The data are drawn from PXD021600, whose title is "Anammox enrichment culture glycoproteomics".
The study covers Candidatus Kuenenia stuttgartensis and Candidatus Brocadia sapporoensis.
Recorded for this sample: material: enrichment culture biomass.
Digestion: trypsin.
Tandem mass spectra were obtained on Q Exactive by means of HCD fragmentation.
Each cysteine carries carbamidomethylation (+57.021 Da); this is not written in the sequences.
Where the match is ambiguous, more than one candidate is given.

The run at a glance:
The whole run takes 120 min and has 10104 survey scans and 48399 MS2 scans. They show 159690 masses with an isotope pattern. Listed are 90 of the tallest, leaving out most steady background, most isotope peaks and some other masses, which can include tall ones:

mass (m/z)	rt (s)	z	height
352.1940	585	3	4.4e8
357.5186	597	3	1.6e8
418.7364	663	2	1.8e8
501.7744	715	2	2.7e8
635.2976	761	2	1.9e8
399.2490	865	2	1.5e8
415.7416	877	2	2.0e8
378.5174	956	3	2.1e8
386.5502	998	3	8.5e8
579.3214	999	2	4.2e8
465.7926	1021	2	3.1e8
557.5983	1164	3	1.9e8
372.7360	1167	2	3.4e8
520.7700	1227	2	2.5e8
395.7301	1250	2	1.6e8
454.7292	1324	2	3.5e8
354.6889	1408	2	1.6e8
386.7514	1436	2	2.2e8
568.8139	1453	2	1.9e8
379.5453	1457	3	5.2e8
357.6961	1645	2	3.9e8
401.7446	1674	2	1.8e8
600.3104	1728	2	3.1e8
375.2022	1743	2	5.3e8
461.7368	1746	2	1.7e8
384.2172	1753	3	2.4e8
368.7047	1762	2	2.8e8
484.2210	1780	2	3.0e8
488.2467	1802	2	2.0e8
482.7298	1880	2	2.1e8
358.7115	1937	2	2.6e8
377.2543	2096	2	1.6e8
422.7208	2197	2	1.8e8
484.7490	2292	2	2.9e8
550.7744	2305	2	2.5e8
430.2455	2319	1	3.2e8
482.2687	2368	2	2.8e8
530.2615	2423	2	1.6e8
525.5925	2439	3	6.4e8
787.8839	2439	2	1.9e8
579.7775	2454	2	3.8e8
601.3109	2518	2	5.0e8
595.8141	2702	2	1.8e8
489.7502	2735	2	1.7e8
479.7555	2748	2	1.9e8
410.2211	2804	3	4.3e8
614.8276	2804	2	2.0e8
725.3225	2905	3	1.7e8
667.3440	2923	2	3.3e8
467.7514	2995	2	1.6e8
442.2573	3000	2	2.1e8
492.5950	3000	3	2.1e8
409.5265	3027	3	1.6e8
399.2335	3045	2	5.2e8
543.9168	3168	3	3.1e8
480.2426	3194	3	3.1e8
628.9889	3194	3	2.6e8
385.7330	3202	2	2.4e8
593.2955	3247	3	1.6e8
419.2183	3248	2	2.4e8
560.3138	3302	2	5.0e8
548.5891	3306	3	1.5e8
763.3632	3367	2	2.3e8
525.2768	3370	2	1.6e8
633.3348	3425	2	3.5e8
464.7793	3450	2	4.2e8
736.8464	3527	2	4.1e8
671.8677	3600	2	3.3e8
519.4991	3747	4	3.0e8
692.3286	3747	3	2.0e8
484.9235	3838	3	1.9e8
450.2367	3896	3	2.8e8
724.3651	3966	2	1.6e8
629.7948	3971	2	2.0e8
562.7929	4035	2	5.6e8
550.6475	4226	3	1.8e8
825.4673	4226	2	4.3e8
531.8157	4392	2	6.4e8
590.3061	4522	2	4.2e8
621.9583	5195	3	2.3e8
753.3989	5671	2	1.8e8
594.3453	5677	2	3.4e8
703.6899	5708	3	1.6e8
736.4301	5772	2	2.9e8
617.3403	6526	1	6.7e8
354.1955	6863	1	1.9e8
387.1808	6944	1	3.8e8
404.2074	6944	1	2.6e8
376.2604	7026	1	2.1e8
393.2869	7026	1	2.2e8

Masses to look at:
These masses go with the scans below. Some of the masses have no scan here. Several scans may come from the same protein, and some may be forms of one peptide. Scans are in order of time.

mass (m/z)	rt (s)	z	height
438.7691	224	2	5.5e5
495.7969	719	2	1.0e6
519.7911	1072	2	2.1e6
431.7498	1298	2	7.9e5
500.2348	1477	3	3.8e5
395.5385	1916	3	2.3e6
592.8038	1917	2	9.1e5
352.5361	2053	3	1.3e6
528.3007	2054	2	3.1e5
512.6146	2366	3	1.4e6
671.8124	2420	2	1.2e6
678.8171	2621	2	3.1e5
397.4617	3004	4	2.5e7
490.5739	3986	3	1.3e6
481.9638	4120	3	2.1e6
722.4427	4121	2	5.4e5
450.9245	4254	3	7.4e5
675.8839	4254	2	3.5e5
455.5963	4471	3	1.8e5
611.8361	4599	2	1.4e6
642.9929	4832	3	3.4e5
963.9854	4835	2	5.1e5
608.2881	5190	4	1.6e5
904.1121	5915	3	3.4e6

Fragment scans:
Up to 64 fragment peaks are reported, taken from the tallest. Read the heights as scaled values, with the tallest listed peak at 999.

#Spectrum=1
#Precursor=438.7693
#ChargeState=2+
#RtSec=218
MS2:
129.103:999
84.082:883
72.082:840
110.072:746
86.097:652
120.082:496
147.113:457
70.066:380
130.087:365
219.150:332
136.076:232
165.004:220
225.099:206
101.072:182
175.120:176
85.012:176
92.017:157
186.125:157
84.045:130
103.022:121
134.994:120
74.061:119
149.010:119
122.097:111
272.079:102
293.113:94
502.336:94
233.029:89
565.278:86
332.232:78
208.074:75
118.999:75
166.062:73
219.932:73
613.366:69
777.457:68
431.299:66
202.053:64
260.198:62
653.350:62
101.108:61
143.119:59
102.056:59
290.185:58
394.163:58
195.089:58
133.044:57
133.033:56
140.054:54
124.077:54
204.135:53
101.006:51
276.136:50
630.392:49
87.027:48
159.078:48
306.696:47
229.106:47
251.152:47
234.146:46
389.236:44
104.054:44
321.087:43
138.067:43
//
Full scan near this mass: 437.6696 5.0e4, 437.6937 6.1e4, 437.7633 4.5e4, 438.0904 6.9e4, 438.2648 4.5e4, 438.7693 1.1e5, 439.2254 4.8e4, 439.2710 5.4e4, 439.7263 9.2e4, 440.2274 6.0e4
Best match: VFQAVGKK
Conf.: 0.90
Competing matches: nothing close
Fragment matches:
mz,ion
72.08,immonium V
84.05,immonium Q-17
84.08,immonium K-17
101.07,immonium Q
101.11,immonium K
120.08,immonium F
129.10,y1-18
130.09,y1-17
147.11,y1
219.15,a2
332.23,y3
389.24,y7(2+)
431.30,y4
502.34,y5
613.37,y6-17
630.39,y6
777.46,y7

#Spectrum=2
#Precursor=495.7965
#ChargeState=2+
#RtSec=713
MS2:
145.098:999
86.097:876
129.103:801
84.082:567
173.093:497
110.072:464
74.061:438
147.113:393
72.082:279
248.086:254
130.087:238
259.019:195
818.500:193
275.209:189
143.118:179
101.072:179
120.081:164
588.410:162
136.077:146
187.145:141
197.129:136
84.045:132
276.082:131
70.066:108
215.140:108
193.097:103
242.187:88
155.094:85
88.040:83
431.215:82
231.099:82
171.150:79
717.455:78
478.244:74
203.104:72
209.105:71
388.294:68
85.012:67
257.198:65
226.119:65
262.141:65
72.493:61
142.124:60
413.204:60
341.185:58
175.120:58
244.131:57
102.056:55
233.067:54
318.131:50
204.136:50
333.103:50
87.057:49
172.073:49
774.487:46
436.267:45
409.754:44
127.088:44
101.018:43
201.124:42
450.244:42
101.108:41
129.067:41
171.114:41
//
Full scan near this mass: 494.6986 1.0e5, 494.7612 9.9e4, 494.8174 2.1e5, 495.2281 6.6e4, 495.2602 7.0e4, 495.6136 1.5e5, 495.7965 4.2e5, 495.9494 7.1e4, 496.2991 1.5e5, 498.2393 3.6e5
Best match: TATESLIKK
Conf.: 0.99
Competing matches: nothing close
Fragment matches:
mz,ion
74.06,a1
84.05,immonium E-18
84.08,immonium K-17
86.10,immonium L/I
101.11,immonium K
102.06,immonium E
129.10,y1-18
130.09,y1-17
145.10,a2
147.11,y1
173.09,b2
201.12,internal SL
203.10,internal TE-28
231.10,internal TE
242.19,internal IK
257.20,y2-18
275.21,y2
318.13,internal TES
388.29,y3
409.75,y7(2+)
431.22,internal TESL
436.27,y8-18(2+)
588.41,y5
717.46,y6
818.50,y7

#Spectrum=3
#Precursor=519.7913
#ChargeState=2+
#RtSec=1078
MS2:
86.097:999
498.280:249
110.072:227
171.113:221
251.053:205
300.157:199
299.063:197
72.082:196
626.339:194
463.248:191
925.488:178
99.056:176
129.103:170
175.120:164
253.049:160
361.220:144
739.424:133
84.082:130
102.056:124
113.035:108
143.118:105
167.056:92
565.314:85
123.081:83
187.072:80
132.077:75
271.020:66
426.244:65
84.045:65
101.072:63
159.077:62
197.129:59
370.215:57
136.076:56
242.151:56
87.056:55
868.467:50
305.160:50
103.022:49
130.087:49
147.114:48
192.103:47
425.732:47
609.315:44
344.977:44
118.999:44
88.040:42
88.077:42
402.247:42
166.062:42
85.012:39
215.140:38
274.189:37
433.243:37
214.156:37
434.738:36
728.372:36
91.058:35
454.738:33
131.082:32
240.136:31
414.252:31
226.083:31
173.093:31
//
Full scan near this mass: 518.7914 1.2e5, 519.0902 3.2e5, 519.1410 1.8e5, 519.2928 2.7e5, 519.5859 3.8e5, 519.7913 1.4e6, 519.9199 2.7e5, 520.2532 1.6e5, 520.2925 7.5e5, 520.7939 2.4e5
Best match: IGELQHSVR
Conf.: 0.99
Competing matches: nothing close
Fragment matches:
mz,ion
72.08,immonium V
84.05,immonium E-18
86.10,immonium L/I
101.07,immonium Q
102.06,immonium E
110.07,immonium H
143.12,a2
159.08,internal GE-28
171.11,b2
175.12,y1
187.07,internal GE
214.16,internal LQ-28
242.15,internal LQ
274.19,y2
300.16,b3
305.16,y5-17(2+)
361.22,y3
370.22,y6(2+)
425.73,y7-18(2+)
434.74,y7(2+)
454.74,y8-17(2+)
463.25,y8(2+)
498.28,y4
609.32,y5-17
626.34,y5
739.42,y6
868.47,y7
925.49,y8

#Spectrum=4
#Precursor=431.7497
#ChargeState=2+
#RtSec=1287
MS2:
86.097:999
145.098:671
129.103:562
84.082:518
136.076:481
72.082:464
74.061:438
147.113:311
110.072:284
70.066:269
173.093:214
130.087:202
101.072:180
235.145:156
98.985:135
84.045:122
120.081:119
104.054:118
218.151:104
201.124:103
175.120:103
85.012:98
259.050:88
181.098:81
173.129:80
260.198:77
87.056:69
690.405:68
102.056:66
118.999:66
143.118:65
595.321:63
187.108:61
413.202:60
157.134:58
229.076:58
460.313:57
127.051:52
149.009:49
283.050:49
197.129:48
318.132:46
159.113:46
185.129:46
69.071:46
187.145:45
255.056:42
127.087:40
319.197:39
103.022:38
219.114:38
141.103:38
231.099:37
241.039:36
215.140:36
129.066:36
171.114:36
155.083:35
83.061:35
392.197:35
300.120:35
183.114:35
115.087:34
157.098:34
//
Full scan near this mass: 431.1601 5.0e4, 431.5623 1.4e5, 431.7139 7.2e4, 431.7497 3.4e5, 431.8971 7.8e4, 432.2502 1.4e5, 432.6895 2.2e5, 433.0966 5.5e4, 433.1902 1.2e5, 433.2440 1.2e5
Compared with scan 2, the neutral mass is about 128.09 Da lighter. Recurring here: that scan's b2 and y1. Moved by the same mass: that scan's y3 to 260.20 (y2 here), y5 to 460.31 (y4 here), y7 to 690.41 (y6 here).
Best match: TATESLIK
Conf.: 0.98
Competing matches: nothing close
Fragment matches:
mz,ion
74.06,a1
84.05,immonium E-18
84.08,immonium K-17
86.10,immonium L/I
102.06,immonium E
129.10,y1-18
130.09,y1-17
145.10,a2
147.11,y1
155.08,b2-18
173.09,b2
260.20,y2
300.12,internal TES-18
318.13,internal TES
460.31,y4
690.41,y6

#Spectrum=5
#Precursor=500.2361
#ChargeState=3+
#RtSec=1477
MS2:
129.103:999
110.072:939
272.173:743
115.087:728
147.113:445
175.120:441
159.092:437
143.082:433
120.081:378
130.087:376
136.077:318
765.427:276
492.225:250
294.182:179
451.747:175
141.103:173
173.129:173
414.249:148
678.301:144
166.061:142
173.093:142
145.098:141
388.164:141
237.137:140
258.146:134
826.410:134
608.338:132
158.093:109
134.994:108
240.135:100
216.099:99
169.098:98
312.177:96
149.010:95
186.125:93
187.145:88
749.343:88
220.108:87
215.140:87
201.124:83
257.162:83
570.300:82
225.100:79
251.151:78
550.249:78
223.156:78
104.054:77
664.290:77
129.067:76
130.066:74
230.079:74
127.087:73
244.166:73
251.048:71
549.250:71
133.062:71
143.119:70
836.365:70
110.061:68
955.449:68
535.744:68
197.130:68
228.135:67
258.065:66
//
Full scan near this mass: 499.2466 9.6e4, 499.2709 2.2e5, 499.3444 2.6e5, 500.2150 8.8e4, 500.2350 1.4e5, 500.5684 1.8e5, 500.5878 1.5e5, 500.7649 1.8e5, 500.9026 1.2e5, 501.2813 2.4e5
Best match: AAATNDESMGKEFK
Conf.: 0.99
Competing matches: nothing close
Fragment matches:
mz,ion
104.05,immonium M
115.09,a2
120.08,immonium F
129.10,y1-18
130.09,y1-17
143.08,b2
147.11,y1
186.13,a3
294.18,y2
535.74,y9(2+)
608.34,y5
826.41,y7
955.45,y8
Probably mixed in: KHTSLPSAWGCQK (3+), giving y4 492.23, y5 678.30, y6 749.34, y7 836.37

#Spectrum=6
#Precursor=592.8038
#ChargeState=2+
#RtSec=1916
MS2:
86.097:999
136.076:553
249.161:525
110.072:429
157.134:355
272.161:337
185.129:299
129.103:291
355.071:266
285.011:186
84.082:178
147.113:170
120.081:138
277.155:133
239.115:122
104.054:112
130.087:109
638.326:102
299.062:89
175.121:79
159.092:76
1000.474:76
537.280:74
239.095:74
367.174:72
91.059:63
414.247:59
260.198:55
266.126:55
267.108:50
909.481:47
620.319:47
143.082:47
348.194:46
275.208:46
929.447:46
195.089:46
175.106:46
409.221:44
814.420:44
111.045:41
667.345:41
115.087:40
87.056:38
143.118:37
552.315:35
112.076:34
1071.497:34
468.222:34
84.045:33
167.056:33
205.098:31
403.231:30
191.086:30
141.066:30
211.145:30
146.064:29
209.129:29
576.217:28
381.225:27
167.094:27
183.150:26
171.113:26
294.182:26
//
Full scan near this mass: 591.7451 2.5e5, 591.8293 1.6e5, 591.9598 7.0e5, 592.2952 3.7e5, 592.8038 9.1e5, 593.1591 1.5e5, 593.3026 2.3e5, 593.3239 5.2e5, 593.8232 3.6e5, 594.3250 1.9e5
Best match: LAADFDNYKK
Conf.: 0.99
Competing matches: nothing close
Fragment matches:
mz,ion
84.08,immonium K-17
86.10,immonium L/I
87.06,immonium N
115.09,internal AA-28
120.08,immonium F
129.10,y1-18
130.09,y1-17
136.08,immonium Y
143.08,internal AA
147.11,y1
157.13,a2
185.13,b2
275.21,y2
552.32,y4
667.35,y5
814.42,y6
929.45,y7
1000.47,y8
1071.50,y9

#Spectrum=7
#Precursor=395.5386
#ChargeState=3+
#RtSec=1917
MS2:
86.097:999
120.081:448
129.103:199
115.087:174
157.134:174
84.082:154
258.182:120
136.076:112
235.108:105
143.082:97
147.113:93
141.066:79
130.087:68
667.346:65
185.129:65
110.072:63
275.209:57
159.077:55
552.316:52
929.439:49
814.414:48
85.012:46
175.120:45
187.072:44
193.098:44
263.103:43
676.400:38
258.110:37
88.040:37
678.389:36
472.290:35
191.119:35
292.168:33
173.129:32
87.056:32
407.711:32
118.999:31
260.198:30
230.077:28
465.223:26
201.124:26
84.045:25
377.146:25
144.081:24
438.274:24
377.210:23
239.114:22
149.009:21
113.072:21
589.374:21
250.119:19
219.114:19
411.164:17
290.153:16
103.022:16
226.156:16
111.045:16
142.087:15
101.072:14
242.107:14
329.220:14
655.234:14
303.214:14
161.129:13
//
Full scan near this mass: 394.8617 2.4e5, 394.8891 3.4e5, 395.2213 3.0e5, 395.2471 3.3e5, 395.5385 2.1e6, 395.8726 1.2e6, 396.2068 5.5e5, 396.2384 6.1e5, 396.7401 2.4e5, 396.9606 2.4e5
The same neutral mass as scan 6, in a different charge state and at about the same time. The peaks in common include scan 6's b2, y1, y2, y4, y5, y6 and y7.
Best match: LAADFDNYKK
Conf.: 0.99
Competing matches: nothing close
Fragment matches:
mz,ion
84.08,immonium K-17
86.10,immonium L/I
87.06,immonium N
88.04,immonium D
115.09,internal AA-28
120.08,immonium F
129.10,y1-18
130.09,y1-17
136.08,immonium Y
143.08,internal AA
147.11,y1
157.13,a2
159.08,internal AD-28
185.13,b2
187.07,internal AD
230.08,internal DN
235.11,internal DF-28
258.11,internal AAD
258.18,y2-17
263.10,internal DF
275.21,y2
292.17,internal YK
377.15,internal FDN
407.71,y6(2+)
438.27,y3
465.22,y7(2+)
552.32,y4
667.35,y5
814.41,y6
929.44,y7

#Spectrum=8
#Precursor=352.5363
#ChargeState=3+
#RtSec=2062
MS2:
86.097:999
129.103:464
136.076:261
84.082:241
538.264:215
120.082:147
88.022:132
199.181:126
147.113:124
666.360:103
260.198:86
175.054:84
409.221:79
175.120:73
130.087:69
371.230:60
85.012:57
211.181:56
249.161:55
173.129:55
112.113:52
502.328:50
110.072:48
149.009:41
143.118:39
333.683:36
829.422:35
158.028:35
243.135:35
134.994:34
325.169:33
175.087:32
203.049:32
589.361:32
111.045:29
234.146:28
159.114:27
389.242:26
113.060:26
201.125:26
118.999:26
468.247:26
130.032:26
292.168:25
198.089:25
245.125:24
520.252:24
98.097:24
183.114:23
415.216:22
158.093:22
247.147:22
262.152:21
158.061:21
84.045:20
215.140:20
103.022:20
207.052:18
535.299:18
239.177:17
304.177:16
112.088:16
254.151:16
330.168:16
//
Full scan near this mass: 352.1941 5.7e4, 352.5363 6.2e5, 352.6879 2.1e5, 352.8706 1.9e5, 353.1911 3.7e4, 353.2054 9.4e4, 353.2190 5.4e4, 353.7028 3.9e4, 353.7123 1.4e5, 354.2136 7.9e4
Best match: LIYKEFSR
Conf.: 0.99
Competing matches: nothing close
Fragment matches:
mz,ion
84.05,immonium E-18
84.08,immonium K-17
86.10,immonium L/I
112.09,immonium R-17
120.08,immonium F
136.08,immonium Y
158.09,y1-17
175.12,y1
199.18,a2
245.13,y2-17
262.15,y2
292.17,internal YK
325.17,y5-17(2+)
333.68,y5(2+)
409.22,y3
415.22,y6(2+)
520.25,y4-18
538.26,y4
666.36,y5
829.42,y6

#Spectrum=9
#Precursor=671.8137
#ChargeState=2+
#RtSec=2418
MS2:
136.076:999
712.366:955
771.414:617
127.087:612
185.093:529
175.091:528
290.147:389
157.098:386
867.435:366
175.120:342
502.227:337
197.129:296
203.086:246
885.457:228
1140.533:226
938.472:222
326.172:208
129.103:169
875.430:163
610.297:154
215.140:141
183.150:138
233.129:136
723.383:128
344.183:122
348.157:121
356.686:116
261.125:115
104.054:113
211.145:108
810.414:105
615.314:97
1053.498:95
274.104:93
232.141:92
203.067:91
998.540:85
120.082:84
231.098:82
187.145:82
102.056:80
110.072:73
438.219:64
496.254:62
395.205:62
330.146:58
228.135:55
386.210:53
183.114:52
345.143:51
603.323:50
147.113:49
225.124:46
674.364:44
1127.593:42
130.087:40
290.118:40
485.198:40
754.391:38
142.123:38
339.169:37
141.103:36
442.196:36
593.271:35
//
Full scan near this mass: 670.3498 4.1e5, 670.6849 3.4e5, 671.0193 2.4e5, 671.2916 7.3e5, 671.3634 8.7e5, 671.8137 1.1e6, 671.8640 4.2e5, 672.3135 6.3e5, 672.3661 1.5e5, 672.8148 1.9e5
Best match: AMSDAGSLNTYGR
Conf.: 0.90
Competing matches: nothing close
Fragment matches:
mz,ion
104.05,immonium M
136.08,immonium Y
175.09,a2
175.12,y1
203.09,b2
232.14,y2
274.10,internal SDA
290.12,b3
395.21,y3
496.25,y4
593.27,y5-17
610.30,y5
723.38,y6
810.41,y7
867.44,y8
938.47,y9
1053.50,y10
1140.53,y11
Probably mixed in: LTELNPANTNVR (2+), giving b2 215.14, b3 344.18, y5 603.32, y6 674.36, y7 771.41, y8 885.46, y9 998.54, y10 1127.59

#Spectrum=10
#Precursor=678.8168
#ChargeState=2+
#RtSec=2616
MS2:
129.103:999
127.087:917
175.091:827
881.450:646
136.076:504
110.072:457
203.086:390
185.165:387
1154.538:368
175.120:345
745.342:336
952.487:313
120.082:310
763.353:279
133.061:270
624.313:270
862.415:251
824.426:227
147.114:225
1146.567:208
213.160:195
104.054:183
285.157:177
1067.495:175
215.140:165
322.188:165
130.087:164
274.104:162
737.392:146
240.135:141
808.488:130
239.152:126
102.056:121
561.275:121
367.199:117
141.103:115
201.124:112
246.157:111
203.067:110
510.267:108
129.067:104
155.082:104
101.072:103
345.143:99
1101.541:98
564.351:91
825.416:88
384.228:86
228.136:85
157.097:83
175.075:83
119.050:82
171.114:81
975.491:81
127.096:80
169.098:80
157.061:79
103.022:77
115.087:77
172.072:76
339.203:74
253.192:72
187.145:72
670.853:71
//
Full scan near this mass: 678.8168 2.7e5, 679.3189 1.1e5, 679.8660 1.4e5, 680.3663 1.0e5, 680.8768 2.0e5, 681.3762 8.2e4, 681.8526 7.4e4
Relative to scan 9, this peptide measures about 14.01 Da heavier. The peaks in common include scan 9's b2. Shifted by that mass: scan 9's y4 to 510.27, y5 to 624.31, y6 to 737.39, y7 to 824.43, y8 to 881.45.
Best match: AMSDAGSLNTYGR(me)
Conf.: 0.55
Competing matches: anything else (prob. 0.45)
Fragment matches:
mz,ion
104.05,immonium M
136.08,immonium Y
175.09,a2
203.09,b2
246.16,y2
274.10,internal SDA
510.27,y4
624.31,y5
737.39,y6
824.43,y7
881.45,y8
952.49,y9
1154.54,y11

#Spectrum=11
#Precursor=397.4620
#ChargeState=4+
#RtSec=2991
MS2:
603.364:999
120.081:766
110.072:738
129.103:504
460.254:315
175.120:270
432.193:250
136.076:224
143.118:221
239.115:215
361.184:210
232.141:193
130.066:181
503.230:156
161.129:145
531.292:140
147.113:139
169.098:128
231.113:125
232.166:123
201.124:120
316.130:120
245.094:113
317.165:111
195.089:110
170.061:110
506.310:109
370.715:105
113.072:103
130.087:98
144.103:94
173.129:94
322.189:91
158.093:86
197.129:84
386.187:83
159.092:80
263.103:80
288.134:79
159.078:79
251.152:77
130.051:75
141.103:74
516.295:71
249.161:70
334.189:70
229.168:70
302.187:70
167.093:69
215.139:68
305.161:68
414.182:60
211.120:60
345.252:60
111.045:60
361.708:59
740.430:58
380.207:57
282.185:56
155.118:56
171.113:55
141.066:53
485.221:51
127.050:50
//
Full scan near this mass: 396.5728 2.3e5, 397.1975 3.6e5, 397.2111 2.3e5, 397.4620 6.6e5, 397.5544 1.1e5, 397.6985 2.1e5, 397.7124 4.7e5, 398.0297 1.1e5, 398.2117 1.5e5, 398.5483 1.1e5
Best match: unassigned
Part of the spectrum fits: KGMDAELTHPAIFR (4+), giving y1 175.12, b3 317.17, y2 322.19, b4 432.19, b5 503.23, y4 506.31, y5 603.36

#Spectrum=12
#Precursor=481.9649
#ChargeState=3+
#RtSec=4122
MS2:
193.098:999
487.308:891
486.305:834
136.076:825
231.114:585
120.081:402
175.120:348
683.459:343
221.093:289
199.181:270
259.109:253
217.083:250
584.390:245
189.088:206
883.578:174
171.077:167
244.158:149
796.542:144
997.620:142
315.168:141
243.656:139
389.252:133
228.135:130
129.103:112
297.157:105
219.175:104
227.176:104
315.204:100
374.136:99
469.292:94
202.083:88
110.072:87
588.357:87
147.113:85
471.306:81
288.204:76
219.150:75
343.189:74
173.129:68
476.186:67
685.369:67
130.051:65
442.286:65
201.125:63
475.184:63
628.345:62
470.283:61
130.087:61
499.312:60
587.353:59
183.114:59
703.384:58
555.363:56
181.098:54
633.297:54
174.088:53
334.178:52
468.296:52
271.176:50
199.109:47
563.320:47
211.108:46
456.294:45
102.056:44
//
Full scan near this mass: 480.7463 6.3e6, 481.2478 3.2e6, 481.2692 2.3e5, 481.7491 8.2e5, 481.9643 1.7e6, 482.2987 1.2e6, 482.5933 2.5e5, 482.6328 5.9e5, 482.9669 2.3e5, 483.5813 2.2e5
Best match: GYLLNSLVLRPAK
Conf.: 0.99
Competing matches: nothing close
Fragment matches:
mz,ion
129.10,y1-18
130.09,y1-17
136.08,immonium Y
147.11,y1
193.10,a2
201.13,y2-17
221.09,b2
297.16,internal LNS-18
315.17,internal LNS
315.20,y3
334.18,b3
471.31,y4
499.31,y9(2+)
584.39,y5
683.46,y6
796.54,y7
883.58,y8
997.62,y9

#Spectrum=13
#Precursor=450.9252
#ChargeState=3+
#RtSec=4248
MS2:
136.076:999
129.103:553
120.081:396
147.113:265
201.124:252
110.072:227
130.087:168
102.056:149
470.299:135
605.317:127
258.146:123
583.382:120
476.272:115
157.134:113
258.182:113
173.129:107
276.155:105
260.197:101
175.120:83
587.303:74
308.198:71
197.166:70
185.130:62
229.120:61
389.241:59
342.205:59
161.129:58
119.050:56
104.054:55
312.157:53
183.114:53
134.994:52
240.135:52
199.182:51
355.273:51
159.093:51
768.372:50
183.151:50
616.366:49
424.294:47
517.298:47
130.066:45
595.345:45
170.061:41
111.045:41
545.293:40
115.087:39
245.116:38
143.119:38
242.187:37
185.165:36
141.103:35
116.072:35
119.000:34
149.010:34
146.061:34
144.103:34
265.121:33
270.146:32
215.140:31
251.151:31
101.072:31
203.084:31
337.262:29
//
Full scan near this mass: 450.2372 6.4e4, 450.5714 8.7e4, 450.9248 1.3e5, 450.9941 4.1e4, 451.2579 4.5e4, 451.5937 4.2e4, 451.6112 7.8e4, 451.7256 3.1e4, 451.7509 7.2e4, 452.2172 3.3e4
Best match: KLLDIYESLEK
Conf.: 0.99
Competing matches: nothing close
Fragment matches:
mz,ion
102.06,immonium E
129.10,y1-18
130.07,y2-17(2+)
130.09,y1-17
136.08,immonium Y
147.11,y1
242.19,b2
258.15,y2-18
276.16,y2
337.26,b3-18
342.21,internal LLD
355.27,b3
389.24,y3
470.30,b4
476.27,y4
583.38,b5
587.30,y5-18
605.32,y5
768.37,y6

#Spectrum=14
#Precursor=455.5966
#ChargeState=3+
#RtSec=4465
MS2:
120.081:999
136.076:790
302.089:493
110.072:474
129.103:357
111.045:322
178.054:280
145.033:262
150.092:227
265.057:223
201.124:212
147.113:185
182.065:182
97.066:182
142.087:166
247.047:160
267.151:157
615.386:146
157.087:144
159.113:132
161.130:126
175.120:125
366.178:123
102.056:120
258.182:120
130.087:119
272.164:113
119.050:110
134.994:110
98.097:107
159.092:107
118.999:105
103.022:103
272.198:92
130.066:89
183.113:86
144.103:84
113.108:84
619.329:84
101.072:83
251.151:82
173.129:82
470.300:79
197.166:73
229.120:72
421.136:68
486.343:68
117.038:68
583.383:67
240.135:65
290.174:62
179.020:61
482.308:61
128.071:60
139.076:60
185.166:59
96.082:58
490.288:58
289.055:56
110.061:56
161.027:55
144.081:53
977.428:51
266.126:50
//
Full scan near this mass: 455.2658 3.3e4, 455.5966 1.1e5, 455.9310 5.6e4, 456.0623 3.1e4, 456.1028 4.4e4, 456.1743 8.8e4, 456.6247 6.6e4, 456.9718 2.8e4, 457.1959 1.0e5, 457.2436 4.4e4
Against scan 13, this peptide measures about 14.01 Da heavier. Shared peaks include scan 13's b4, b5 and y1. Moved by the same mass: that scan's y2 to 290.17, y4 to 490.29, y5 to 619.33.
Best match: KLLDIYESLE(me)K
Conf.: 0.70
Competing matches: anything else (prob. 0.30)
Fragment matches:
mz,ion
102.06,immonium E
129.10,y1-18
130.09,y1-17
136.08,immonium Y
147.11,y1
272.16,y2-18
290.17,y2
470.30,b4
490.29,y4
583.38,b5
619.33,y5

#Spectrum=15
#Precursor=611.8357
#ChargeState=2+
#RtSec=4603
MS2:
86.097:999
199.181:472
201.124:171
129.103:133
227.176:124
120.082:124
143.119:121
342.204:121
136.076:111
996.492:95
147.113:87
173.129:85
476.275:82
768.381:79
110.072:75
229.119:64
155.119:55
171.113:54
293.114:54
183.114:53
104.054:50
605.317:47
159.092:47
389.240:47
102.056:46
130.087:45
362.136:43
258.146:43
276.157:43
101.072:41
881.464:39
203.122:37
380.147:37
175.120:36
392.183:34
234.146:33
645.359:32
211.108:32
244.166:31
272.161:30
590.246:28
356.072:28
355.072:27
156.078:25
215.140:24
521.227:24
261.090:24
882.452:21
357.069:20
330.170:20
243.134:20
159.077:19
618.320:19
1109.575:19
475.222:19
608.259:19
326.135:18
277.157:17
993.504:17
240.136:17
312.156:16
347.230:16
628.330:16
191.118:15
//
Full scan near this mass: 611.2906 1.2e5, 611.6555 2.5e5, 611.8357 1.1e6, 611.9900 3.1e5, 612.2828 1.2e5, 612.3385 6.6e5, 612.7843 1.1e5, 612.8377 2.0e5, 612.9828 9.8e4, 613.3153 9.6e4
Relative to scan 13, this peptide measures about 128.10 Da lighter. Recurring here: scan 13's y1, y2, y3, y4, y5 and y6. Shifted by that mass: that scan's b3 to 227.18 (b2 here), b4 to 342.20 (b3 here).
Best match: LLDIYESLEK
Conf.: 0.99
Competing matches: nothing close
Fragment matches:
mz,ion
86.10,immonium L/I
102.06,immonium E
129.10,y1-18
130.09,y1-17
136.08,immonium Y
147.11,y1
173.13,internal SL-28
183.11,internal SL-18
199.18,a2
201.12,internal SL
215.14,internal LE-28
227.18,b2
229.12,internal LD
243.13,internal LE
258.15,y2-18
276.16,y2
277.16,internal IY
293.11,internal YE
312.16,internal ESL-18
330.17,internal ESL
342.20,b3
362.14,internal YES-18
380.15,internal YES
389.24,y3
392.18,internal DIY
476.28,y4
521.23,internal DIYE
605.32,y5
768.38,y6
881.46,y7
996.49,y8
1109.58,y9

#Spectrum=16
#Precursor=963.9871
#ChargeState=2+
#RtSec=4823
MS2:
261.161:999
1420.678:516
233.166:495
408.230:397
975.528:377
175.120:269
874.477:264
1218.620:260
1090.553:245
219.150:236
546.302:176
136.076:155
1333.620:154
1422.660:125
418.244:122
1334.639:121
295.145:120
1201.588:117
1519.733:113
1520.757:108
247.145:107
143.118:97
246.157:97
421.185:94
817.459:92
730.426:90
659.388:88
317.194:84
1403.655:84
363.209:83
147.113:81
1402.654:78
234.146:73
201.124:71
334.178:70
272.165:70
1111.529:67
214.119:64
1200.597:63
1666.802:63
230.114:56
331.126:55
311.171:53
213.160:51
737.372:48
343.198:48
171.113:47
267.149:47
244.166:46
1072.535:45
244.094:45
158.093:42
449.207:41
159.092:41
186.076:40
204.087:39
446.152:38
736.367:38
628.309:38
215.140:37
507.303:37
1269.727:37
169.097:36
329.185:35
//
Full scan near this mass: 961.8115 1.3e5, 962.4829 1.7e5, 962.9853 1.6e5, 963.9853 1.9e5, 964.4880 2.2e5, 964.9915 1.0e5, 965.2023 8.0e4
Best match: LFFVSDQDTGSAIQTAAR
Conf.: 0.99
Competing matches: nothing close
Fragment matches:
mz,ion
158.09,y1-17
175.12,y1
219.15,internal FV-28
230.11,internal QT
233.17,a2
244.09,internal DQ
246.16,y2
247.15,internal FV
261.16,b2
267.15,internal FF-28
295.15,internal FF
317.19,y3
329.19,internal GSAI
331.13,internal SDQ
334.18,internal FVS
343.20,internal IQT
408.23,b3
418.24,y4
446.15,internal SDQD
449.21,internal FVSD
507.30,b4
546.30,y5
659.39,y6
730.43,y7
817.46,y8
874.48,y9
975.53,y10
1072.54,y11-18
1090.55,y11
1200.60,y12-18
1201.59,y12-17
1218.62,y12
1402.65,y14-18
1403.66,y14-17
1420.68,y14
1519.73,y15
1666.80,y16

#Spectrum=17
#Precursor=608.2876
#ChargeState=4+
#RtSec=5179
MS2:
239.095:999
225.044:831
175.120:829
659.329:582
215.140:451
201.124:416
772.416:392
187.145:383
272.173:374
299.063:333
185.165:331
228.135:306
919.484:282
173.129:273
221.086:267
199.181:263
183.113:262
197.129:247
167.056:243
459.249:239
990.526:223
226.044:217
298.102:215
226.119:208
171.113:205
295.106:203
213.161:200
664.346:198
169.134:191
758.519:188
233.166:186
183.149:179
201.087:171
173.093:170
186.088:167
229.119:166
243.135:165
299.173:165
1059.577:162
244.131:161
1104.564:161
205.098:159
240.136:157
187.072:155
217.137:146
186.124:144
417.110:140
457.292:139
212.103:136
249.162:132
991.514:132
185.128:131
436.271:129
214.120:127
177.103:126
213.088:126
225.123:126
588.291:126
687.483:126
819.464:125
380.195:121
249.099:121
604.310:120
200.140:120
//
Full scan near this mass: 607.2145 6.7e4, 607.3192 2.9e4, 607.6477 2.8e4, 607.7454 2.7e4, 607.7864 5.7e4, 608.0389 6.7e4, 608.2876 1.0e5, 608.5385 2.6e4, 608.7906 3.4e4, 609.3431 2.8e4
Best match: DGVVHCNNDAELNAFIAEHFR with an M+2 precursor
Conf.: 0.85
Competing matches: anything else (prob. 0.15)
Fragment matches:
mz,ion
175.12,y1
244.13,a3
459.25,y3
588.29,y4
659.33,y5
772.42,y6
919.48,y7
990.53,y8
1104.56,y9

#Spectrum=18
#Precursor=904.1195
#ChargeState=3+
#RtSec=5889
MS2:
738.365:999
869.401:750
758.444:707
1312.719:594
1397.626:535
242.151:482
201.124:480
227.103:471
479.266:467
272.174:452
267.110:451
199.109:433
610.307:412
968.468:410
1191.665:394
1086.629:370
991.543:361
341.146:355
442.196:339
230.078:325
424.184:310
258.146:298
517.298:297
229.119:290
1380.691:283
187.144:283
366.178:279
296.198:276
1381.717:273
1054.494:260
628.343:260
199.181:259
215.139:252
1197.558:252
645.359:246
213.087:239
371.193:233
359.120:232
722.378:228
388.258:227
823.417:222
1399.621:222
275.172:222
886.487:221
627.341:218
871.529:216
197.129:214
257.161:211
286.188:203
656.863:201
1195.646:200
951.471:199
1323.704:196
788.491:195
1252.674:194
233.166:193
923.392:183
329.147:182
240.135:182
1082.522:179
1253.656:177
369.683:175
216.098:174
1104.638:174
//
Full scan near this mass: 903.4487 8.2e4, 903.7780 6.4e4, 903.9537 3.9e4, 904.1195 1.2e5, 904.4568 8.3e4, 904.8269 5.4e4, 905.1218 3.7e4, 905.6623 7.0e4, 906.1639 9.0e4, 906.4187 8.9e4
Best match: HEVLMQMVNDEAPENTILQEIQK with an M+1 precursor
Conf.: 0.99
Competing matches: nothing close
Fragment matches:
mz,ion
187.14,internal TI-28
197.13,internal TI-18
199.11,internal PE-28
201.12,internal EV-28
215.14,internal TI
216.10,internal NT
227.10,internal PE
229.12,internal EV
230.08,internal ND
240.14,b4(2+)
242.15,internal LQ
257.16,y2-18
258.15,y2-17
267.11,b2
275.17,y2
329.15,internal VND
341.15,internal PEN
359.12,internal NDE
366.18,b3
369.68,b6(2+)
371.19,internal LQE
388.26,y3
442.20,internal PENT
479.27,b4
517.30,y4
610.31,b5
627.34,y5-18
628.34,y5-17
645.36,y5
656.86,y11(2+)
738.37,b6
758.44,y6
869.40,b7
871.53,y7
968.47,b8
1082.52,b9
1086.63,y9
1197.56,b10
1312.72,y11
1397.63,b12

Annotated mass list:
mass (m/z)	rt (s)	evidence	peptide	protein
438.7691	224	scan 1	VFQAVGKK	MltA
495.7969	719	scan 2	TATESLIKK	Hsp70
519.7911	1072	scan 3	IGELQHSVR	Hsp70
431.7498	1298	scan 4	TATESLIK	Hsp70
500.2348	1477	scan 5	AAATNDESMGKEFK	Hsp70
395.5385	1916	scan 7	LAADFDNYKK	Hsp70
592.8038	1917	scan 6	LAADFDNYKK	Hsp70
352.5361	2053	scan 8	LIYKEFSR	Hsp70
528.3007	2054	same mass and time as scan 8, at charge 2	LIYKEFSR	Hsp70
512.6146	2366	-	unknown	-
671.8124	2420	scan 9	AMSDAGSLNTYGR	MltA
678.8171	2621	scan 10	AMSDAGSLNTYGR(me) (uncertain)	MltA, if the peptide is right
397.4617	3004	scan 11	unknown	-
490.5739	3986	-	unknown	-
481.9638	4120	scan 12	GYLLNSLVLRPAK	Hsp70
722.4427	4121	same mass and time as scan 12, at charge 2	GYLLNSLVLRPAK	Hsp70
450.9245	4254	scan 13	KLLDIYESLEK	Hsp70
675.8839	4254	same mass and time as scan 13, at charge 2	KLLDIYESLEK	Hsp70
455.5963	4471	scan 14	KLLDIYESLE(me)K (uncertain)	Hsp70, if the peptide is right
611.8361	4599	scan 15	LLDIYESLEK	Hsp70
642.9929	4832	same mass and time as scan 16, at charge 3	LFFVSDQDTGSAIQTAAR	MltA
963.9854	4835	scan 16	LFFVSDQDTGSAIQTAAR	MltA
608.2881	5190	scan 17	DGVVHCNNDAELNAFIAEHFR with an M+2 precursor	MltA
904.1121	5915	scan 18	HEVLMQMVNDEAPENTILQEIQK with an M+1 precursor	Hsp70

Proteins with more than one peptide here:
- Scans 1, 9, 16 and 17: 4 peptides of peptidoglycan lytic exotransglycosylase (MltA, Q1Q7F3, Kuenenia stuttgartiensis). These scans cover residues 103-131, 334-351 and 362-374 of its 381 residues. Scan 10 may belong here too.
- Scans 2, 3, 4, 5, 6, 7, 8, 12, 13, 15 and 18: 10 peptides of Protein GrpE (Hsp70, Q1Q6N5, Kuenenia stuttgartiensis). These scans cover residues 83-91, 93-102, 114-146, 151-158 and 180-215 of its 227 residues. Scan 14 may belong here too.